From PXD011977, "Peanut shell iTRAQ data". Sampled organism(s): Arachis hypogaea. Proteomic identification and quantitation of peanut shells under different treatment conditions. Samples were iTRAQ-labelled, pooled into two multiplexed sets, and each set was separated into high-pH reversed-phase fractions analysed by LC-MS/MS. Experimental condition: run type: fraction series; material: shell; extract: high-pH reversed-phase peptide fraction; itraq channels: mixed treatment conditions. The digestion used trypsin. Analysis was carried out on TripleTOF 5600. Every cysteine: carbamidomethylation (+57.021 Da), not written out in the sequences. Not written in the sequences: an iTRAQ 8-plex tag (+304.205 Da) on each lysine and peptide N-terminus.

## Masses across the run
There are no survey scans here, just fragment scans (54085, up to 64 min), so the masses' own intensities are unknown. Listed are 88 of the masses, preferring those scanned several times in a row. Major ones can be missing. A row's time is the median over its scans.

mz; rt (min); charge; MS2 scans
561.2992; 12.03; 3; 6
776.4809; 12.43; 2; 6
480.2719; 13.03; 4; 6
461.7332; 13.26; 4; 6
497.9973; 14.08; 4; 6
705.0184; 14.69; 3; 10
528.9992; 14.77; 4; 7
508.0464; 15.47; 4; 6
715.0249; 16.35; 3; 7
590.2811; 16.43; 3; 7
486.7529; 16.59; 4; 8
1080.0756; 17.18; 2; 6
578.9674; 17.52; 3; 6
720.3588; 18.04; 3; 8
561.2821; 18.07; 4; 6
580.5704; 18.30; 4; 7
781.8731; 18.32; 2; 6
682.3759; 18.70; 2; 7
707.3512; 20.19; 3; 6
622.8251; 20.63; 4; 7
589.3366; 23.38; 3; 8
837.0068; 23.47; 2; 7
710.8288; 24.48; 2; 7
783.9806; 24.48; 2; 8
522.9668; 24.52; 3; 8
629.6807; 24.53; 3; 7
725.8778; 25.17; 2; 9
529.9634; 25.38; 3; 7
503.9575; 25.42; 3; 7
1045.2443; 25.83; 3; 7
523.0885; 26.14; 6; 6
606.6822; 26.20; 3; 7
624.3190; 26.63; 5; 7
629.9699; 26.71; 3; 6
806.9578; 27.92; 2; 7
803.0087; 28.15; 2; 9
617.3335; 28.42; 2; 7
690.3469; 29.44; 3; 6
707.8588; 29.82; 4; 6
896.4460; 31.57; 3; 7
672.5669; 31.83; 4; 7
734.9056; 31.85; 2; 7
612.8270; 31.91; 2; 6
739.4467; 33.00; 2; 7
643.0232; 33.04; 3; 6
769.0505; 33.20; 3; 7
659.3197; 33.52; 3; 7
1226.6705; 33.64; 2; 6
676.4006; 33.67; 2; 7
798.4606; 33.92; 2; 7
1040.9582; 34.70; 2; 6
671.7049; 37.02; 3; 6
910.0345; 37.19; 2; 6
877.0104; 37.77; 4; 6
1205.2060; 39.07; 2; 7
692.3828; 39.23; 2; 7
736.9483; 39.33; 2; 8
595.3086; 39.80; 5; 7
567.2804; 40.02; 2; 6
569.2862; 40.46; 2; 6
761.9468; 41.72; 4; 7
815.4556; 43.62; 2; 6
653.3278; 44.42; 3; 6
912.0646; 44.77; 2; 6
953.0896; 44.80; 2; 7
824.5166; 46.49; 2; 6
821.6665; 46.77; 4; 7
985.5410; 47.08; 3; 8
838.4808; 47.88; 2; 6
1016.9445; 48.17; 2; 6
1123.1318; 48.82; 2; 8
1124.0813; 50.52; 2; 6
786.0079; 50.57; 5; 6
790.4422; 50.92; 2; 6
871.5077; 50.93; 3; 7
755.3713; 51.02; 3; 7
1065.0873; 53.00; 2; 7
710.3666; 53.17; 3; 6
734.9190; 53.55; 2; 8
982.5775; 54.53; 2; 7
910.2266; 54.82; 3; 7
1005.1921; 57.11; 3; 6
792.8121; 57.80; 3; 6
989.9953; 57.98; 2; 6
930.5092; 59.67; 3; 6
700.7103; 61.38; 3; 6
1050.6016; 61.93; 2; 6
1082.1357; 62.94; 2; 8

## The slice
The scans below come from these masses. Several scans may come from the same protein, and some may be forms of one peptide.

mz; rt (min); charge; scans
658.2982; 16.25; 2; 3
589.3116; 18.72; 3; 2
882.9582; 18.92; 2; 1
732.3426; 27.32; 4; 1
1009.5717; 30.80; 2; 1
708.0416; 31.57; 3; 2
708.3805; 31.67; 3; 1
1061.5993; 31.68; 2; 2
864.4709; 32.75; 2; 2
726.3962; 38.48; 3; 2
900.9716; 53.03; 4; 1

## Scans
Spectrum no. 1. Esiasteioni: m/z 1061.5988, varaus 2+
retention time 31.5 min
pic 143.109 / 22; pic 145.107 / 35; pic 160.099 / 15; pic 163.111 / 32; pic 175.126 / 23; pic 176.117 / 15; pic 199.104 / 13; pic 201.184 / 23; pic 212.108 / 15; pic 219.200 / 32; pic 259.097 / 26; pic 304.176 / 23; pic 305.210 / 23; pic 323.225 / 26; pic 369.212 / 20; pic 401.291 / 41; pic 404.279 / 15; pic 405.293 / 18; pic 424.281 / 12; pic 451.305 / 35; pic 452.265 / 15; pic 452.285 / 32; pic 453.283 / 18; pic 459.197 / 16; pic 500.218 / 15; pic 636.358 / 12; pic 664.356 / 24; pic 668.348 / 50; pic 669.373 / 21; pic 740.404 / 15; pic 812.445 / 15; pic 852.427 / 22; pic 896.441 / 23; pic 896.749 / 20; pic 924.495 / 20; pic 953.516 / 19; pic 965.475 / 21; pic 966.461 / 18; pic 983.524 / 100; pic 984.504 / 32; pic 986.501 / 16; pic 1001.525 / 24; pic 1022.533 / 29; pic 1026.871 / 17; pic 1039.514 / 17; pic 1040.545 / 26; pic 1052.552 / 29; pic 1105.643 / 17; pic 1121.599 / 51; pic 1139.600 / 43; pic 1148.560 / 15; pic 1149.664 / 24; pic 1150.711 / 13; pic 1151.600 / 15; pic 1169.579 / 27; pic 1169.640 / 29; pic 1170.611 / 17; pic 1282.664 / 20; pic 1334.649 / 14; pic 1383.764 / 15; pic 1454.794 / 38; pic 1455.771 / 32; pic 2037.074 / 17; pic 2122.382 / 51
Annotation: 401.291 = y3, 983.524 = y9, 1169.640 = y11, 1383.764 = y13, 1454.794 = y14, 452.285 = b1, 668.348 = b3, 953.516 = b6, 1040.545 = b7, 1151.600 = y11-H2O, 1022.533 = b7-H2O, 1121.599 = b8-H2O, 424.281 = a1, 1052.552 = prec-H2O²⁺, 305.210 = intact tag
ID: FTDATISVPNQGADLIR
Estimated probability: 90%
From: Exocyst complex component Sec8 (Ahy_B09g098885, A0A444XSD6)

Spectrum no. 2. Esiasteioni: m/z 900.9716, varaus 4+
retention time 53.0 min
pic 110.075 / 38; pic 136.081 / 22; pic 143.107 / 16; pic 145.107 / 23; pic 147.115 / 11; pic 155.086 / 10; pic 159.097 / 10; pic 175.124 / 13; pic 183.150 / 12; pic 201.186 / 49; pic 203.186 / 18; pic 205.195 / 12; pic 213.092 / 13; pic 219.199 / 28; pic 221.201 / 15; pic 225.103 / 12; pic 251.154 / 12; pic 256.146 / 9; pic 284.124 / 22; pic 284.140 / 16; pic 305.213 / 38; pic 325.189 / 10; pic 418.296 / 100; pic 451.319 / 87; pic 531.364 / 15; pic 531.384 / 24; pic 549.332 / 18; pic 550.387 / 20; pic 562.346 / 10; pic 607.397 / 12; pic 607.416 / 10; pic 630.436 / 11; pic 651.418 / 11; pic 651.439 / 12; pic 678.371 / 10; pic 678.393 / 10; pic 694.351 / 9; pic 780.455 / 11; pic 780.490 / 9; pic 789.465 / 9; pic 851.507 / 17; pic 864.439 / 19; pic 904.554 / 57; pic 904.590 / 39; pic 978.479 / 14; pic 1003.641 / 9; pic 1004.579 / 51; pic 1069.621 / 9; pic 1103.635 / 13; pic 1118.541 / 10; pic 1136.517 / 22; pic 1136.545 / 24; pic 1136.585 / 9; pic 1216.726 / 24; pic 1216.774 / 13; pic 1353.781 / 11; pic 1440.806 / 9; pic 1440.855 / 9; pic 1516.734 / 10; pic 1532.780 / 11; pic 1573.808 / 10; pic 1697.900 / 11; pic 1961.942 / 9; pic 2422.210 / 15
Annotation: 451.319 = y1, 550.387 = y2, 651.439 = y3, 851.507 = y5, 418.296 = b1, 549.332 = b2, 678.371 = b3, 864.439 = b5, 978.479 = b6, 1136.545 = b8, 1573.808 = b12, 1118.541 = b8-H2O, 284.124 = internal PGE, 305.213 = intact tag
ID: LMEGENTGPINIGNPGEFTMTELAETVK
Estimated probability: 90%
From: UDP-glucuronate decarboxylase (Ahy_B03g068404, A0A445A9Z7)

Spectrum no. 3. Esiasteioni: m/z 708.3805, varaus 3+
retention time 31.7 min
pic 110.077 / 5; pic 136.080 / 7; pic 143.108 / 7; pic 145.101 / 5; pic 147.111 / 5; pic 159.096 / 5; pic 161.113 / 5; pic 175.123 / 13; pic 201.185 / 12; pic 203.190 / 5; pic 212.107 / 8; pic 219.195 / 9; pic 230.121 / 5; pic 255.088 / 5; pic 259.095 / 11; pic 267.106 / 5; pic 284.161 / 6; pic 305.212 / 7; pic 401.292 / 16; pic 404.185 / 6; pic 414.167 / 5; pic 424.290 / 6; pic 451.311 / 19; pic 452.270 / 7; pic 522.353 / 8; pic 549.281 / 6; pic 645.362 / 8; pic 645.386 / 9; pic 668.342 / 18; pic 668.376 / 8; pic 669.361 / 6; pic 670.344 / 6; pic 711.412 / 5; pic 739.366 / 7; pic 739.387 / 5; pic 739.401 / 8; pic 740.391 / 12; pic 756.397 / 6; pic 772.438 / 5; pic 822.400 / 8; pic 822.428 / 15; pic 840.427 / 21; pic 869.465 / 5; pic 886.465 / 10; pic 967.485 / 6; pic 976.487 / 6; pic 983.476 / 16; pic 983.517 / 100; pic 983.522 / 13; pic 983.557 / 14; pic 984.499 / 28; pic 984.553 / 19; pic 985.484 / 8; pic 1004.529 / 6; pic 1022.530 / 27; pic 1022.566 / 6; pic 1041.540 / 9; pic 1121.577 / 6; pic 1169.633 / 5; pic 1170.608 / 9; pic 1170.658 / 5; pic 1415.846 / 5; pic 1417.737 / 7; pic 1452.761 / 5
Annotation: 401.292 = y3, 772.438 = y7, 886.465 = y8, 983.522 = y9, 1169.633 = y11, 452.270 = b1, 668.342 = b3, 739.387 = b4, 840.427 = b5, 869.465 = y8-NH3, 822.428 = b5-H2O, 1022.530 = b7-H2O, 424.290 = a1, 284.161 = internal SVP, 305.212 = intact tag, 740.391 = b4 iso1
ID: FTDATISVPNQGADLIR at M+1
Estimated probability: 60%
Next best: FTDATISVPN(deam)QGADLIR (35%)
Deamidation and a 13C precursor both add about 1 Da.
From: Exocyst complex component Sec8 (Ahy_B09g098885, A0A444XSD6)

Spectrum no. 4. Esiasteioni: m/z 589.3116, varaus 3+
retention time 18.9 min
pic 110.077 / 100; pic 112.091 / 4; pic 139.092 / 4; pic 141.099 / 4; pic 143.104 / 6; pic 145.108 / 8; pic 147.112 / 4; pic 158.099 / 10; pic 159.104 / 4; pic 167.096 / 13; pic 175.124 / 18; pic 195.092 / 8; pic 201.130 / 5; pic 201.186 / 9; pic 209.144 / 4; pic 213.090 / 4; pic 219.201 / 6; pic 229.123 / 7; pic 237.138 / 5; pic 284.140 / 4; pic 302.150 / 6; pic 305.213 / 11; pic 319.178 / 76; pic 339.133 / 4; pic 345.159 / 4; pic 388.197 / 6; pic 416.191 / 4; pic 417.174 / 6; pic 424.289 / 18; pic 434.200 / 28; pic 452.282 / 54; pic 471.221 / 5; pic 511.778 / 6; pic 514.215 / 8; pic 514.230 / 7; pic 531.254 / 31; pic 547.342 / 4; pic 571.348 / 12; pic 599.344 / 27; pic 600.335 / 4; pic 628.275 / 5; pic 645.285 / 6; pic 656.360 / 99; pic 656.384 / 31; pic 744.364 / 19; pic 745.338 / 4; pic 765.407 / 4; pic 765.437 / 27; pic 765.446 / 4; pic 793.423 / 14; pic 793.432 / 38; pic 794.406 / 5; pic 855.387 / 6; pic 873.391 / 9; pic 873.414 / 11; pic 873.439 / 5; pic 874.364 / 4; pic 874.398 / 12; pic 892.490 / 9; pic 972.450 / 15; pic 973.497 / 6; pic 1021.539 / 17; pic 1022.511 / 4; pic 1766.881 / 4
Annotation: 319.178 = y3, 434.200 = y4, 531.254 = y5, 645.285 = y6, 744.364 = y7, 873.414 = y8, 452.282 = b1, 599.344 = b2, 656.360 = b3, 793.432 = b4, 892.490 = b5, 1021.539 = b6, 302.150 = y3-NH3, 416.191 = y4-H2O, 417.174 = y4-NH3, 514.230 = y5-NH3, 628.275 = y6-NH3, 855.387 = y8-H2O, 424.289 = a1, 571.348 = a2, 765.437 = a4, 305.213 = intact tag
ID: FFGHVEVNPN(deam)GSR at M+1
Estimated probability: 90%
From: Alpha-1,4 glucan phosphorylase (Ahy_B01g051884, A0A445AN05)

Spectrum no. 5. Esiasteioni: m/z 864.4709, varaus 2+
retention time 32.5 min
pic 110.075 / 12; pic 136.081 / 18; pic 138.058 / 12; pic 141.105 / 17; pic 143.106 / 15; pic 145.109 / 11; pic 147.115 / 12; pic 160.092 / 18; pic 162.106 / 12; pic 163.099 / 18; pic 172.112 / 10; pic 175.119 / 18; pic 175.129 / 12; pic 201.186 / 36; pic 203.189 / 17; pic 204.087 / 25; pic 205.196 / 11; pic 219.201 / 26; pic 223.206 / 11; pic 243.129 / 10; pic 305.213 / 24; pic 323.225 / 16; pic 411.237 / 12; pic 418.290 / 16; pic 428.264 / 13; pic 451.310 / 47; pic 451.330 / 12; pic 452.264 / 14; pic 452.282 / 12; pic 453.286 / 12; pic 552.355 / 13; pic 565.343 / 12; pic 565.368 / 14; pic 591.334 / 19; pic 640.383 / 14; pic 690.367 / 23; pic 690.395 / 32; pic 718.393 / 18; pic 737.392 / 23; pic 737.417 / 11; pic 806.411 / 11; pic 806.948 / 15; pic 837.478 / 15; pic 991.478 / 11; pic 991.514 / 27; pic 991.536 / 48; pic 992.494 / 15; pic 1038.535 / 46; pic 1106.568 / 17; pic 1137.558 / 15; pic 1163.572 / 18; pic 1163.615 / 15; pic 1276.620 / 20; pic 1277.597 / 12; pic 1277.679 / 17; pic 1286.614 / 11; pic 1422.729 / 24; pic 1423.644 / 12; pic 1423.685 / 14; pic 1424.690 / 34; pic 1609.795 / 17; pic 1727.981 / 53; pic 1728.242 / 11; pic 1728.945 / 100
Annotation: 175.119 = y1, 428.264 = y4, 591.334 = y5, 690.395 = y6, 991.514 = y9, 1106.568 = y10, 1163.572 = y11, 452.282 = b1, 565.368 = b2, 737.417 = b4, 1038.535 = b7, 411.237 = y4-NH3, 305.213 = intact tag
ID: FLGN(deam)SVDVYPVGR
Estimated probability: 98%
From: Oxysterol-binding protein (Ahy_B03g068376, A0A445A9I3)

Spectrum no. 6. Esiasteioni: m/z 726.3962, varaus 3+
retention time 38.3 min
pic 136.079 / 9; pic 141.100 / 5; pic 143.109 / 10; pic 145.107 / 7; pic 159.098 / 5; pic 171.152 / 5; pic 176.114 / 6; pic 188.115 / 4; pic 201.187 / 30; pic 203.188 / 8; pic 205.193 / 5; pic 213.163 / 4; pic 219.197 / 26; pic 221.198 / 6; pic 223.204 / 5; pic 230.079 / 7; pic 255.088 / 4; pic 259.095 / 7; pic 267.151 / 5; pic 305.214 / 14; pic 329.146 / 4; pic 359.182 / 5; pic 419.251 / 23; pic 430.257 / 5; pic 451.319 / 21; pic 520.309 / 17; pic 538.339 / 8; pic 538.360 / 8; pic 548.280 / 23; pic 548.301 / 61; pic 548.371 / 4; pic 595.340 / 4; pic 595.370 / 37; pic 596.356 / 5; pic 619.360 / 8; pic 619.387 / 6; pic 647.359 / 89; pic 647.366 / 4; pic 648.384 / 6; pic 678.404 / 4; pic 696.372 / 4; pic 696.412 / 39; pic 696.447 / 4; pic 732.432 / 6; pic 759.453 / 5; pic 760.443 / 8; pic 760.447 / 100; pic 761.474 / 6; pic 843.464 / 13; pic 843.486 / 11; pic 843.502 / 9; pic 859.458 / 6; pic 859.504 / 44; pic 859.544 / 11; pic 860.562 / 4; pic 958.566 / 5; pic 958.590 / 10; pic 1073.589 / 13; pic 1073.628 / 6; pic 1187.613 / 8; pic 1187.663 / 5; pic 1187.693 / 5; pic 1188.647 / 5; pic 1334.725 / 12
Annotation: 451.319 = y1, 538.360 = y2, 595.370 = y3, 696.412 = y4, 843.486 = y5, 419.251 = b1, 548.301 = b2, 647.366 = b3, 760.447 = b4, 859.504 = b5, 958.590 = b6, 1073.628 = b7, 1187.663 = b8, 1334.725 = b9, 678.404 = y4-H2O, 520.309 = a2, 619.360 = a3, 230.079 = internal DN, 329.146 = internal VDN, 305.214 = intact tag
ID: NEVIVVDNFFTGSK
Estimated probability: 99%
From: UDP-glucuronate decarboxylase (Ahy_B03g068404, A0A445A9Z7)

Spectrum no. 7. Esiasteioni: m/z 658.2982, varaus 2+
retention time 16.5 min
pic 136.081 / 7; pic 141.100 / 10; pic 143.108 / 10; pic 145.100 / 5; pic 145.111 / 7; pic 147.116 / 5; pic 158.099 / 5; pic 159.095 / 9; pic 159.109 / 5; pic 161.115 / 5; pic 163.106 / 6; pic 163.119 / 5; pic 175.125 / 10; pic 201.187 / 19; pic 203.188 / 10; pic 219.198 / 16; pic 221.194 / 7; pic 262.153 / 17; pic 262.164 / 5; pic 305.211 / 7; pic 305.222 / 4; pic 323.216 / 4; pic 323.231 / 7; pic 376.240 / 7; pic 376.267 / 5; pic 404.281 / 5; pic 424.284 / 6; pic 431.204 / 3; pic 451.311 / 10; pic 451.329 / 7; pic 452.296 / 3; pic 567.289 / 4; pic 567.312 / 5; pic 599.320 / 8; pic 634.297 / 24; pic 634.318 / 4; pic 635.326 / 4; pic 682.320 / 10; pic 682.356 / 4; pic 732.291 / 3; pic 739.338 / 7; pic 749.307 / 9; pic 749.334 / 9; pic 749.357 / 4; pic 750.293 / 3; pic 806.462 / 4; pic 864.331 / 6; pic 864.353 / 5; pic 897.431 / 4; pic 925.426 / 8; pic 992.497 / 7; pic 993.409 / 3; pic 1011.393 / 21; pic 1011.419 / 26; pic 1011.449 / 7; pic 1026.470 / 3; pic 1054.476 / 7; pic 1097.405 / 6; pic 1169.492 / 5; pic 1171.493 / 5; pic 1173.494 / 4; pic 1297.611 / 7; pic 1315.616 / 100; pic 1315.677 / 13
Annotation: 262.153 = y2, 634.297 = y5, 749.334 = y6, 864.353 = y7, 567.312 = b2, 1054.476 = b6, 732.291 = y6-NH3, 424.284 = a1, 159.095 = imm W
ID: FDDGWESR
Estimated probability: 90%
From: Calreticulin (Ahy_A09g044816, A0A445BKU9)

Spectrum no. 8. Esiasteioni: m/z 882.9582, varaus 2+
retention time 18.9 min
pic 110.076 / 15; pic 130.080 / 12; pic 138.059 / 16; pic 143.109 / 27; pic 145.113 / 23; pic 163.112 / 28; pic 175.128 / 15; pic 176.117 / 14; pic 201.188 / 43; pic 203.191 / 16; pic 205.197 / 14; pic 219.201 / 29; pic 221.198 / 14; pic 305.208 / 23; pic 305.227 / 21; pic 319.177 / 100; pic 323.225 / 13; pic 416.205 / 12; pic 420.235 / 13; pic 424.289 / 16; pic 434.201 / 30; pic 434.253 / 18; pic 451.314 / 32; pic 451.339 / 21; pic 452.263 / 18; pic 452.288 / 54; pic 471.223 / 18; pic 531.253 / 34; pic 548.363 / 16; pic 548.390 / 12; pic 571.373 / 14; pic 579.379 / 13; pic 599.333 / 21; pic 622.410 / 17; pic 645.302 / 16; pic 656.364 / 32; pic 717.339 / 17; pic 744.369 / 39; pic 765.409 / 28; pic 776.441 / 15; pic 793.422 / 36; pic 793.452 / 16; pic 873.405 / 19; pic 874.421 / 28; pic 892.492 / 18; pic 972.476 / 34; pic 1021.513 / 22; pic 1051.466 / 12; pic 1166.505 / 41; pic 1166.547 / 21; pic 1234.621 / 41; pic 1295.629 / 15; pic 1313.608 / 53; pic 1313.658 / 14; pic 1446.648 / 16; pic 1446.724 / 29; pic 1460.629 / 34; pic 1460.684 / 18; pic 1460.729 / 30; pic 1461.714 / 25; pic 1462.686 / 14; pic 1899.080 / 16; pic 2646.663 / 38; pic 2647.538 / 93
Annotation: 319.177 = y3, 434.201 = y4, 531.253 = y5, 645.302 = y6, 744.369 = y7, 873.405 = y8, 972.476 = y9, 1166.547 = y11, 1313.608 = y12, 452.288 = b1, 656.364 = b3, 793.422 = b4, 892.492 = b5, 1446.724 = b10, 1295.629 = y12-H2O, 424.289 = a1
ID: FFGHVEVNPN(deam)GSR
Estimated probability: 99%
From: Alpha-1,4 glucan phosphorylase (Ahy_B01g051884, A0A445AN05)

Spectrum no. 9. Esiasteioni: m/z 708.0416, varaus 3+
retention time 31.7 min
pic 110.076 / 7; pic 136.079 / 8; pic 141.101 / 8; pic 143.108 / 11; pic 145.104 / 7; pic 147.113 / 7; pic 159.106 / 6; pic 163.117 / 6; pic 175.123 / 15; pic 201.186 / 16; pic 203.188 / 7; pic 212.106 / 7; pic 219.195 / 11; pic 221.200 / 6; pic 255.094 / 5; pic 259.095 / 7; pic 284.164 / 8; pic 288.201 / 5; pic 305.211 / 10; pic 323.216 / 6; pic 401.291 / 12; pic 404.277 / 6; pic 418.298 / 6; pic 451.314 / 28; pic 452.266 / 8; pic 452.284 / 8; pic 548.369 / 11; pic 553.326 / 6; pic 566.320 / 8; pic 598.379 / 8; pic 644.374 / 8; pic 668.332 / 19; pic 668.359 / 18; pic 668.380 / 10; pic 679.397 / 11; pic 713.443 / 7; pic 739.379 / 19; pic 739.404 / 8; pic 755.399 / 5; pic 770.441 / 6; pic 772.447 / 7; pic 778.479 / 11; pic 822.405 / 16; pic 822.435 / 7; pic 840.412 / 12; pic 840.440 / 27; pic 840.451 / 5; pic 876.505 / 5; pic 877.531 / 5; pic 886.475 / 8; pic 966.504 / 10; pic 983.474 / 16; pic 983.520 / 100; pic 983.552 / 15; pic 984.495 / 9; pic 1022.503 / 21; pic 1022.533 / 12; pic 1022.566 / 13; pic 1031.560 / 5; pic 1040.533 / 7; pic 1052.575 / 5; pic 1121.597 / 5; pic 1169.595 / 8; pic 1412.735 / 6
The same neutral mass as scan 1, at another charge and at about the same time. Recurring here: that scan's b1, b3, y3 and y9.
Annotation: 288.201 = y2, 401.291 = y3, 644.374 = y6, 886.475 = y8, 983.520 = y9, 452.284 = b1, 553.326 = b2, 668.359 = b3, 739.404 = b4, 840.440 = b5, 755.399 = y7-NH3, 966.504 = y9-NH3, 822.435 = b5-H2O, 1022.533 = b7-H2O, 1121.597 = b8-H2O, 284.164 = internal SVP, 305.211 = intact tag
ID: FTDATISVPNQGADLIR
Estimated probability: 99%
From: Exocyst complex component Sec8 (Ahy_B09g098885, A0A444XSD6)

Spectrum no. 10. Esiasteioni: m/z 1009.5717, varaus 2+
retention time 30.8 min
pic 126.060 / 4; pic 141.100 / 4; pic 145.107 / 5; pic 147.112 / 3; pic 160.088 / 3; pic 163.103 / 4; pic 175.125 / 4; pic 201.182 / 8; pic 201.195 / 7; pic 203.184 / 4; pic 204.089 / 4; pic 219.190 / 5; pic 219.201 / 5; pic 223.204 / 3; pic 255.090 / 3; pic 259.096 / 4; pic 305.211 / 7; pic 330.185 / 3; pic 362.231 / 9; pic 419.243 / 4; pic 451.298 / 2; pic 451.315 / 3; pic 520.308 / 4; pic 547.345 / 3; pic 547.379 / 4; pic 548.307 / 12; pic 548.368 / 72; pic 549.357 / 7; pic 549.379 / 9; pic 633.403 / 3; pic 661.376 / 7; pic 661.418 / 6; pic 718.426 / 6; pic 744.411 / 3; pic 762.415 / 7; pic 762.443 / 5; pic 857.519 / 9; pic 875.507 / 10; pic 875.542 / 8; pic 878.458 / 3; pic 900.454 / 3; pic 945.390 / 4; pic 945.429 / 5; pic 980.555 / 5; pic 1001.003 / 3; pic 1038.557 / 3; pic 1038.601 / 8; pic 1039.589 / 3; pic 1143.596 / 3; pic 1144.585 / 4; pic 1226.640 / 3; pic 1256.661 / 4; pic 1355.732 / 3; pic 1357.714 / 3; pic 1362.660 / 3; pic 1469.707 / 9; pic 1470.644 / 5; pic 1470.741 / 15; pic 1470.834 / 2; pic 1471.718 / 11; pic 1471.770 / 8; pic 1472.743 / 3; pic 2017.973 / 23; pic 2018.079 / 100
Annotation: 451.315 = y1, 548.368 = y2, 1143.596 = y7, 1256.661 = y8, 1357.714 = y9, 362.231 = b1, 548.307 = b2, 762.443 = b4, 875.542 = b5, 1038.601 = b6, 1355.732 = b9, 1470.741 = b10, 857.519 = b5-H2O, 633.403 = a3, 305.211 = intact tag
ID: GWLTIYTSEDPK
Estimated probability: 99%
From: Phospholipase A1 (Ahy_B03g066632, A0A445A4R0)

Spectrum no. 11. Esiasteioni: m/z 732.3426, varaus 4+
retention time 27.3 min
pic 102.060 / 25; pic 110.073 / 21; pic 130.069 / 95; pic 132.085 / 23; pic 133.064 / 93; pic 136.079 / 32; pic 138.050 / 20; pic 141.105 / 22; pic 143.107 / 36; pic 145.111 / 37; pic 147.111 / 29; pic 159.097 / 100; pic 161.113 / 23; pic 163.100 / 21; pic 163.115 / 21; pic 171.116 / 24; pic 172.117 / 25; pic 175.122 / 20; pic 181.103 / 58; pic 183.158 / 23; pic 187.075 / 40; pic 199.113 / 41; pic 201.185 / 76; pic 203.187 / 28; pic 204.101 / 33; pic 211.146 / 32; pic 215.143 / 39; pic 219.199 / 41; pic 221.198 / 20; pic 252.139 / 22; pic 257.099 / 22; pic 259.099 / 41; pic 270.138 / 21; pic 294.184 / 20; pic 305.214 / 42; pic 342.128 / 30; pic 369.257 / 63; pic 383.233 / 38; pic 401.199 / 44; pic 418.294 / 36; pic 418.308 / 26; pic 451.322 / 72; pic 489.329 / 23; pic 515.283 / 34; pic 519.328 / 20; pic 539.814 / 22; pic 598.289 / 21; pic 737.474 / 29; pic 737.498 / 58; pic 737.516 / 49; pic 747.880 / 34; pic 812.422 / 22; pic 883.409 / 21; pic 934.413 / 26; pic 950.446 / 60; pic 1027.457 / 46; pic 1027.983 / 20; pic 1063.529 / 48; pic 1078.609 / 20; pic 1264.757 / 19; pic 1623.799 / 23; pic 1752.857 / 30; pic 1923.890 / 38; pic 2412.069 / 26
Annotation: 204.101 = y2, 515.283 = y5, 737.516 = b1, 369.257 = b1²⁺, 1078.609 = b4, 539.814 = b4²⁺, 747.880 = b7²⁺, 1623.799 = b8, 812.422 = b8²⁺, 1752.857 = b9, 1027.457 = b12²⁺, 2412.069 = b15, 401.199 = y4-NH3
ID: KPEDWDDEEDGEWTAPTIAN
Estimated probability: 85%
From: Calreticulin (Ahy_A09g044816, A0A445BKU9)

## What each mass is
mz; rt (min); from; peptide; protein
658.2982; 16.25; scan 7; FDDGWESR; Calreticulin (A0A445BKU9)
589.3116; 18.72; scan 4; FFGHVEVNPN(deam)GSR at M+1; Alpha-1,4 glucan phosphorylase (A0A445AN05)
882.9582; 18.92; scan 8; FFGHVEVNPN(deam)GSR; Alpha-1,4 glucan phosphorylase (A0A445AN05)
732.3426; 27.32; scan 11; KPEDWDDEEDGEWTAPTIAN; Calreticulin (A0A445BKU9)
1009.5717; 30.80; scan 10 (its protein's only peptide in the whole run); GWLTIYTSEDPK; Phospholipase A1 (A0A445A4R0) (rests on one peptide)
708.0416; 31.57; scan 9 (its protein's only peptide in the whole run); FTDATISVPNQGADLIR; Exocyst complex component Sec8 (A0A444XSD6) (rests on one peptide)
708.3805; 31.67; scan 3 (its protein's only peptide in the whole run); FTDATISVPNQGADLIR at M+1 (uncertain); Exocyst complex component Sec8 (A0A444XSD6) (rests on one peptide)
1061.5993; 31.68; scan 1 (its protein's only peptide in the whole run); FTDATISVPNQGADLIR; Exocyst complex component Sec8 (A0A444XSD6) (rests on one peptide)
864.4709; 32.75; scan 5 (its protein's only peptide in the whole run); FLGN(deam)SVDVYPVGR; Oxysterol-binding protein (A0A445A9I3) (rests on one peptide)
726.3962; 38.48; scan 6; NEVIVVDNFFTGSK; UDP-glucuronate decarboxylase (A0A445A9Z7)
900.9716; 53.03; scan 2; LMEGENTGPINIGNPGEFTMTELAETVK; UDP-glucuronate decarboxylase (A0A445A9Z7)

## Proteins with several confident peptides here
- Scans 2 and 6: 2 peptides of UDP-glucuronate decarboxylase (Ahy_B03g068404, A0A445A9Z7). These scans cover residues 816-829 and 1015-1042 of its 1457 residues.
- Scans 7 and 11: 2 peptides of Calreticulin (Ahy_A09g044816, A0A445BKU9). These scans cover residues 32-39 and 255-274 of its 417 residues.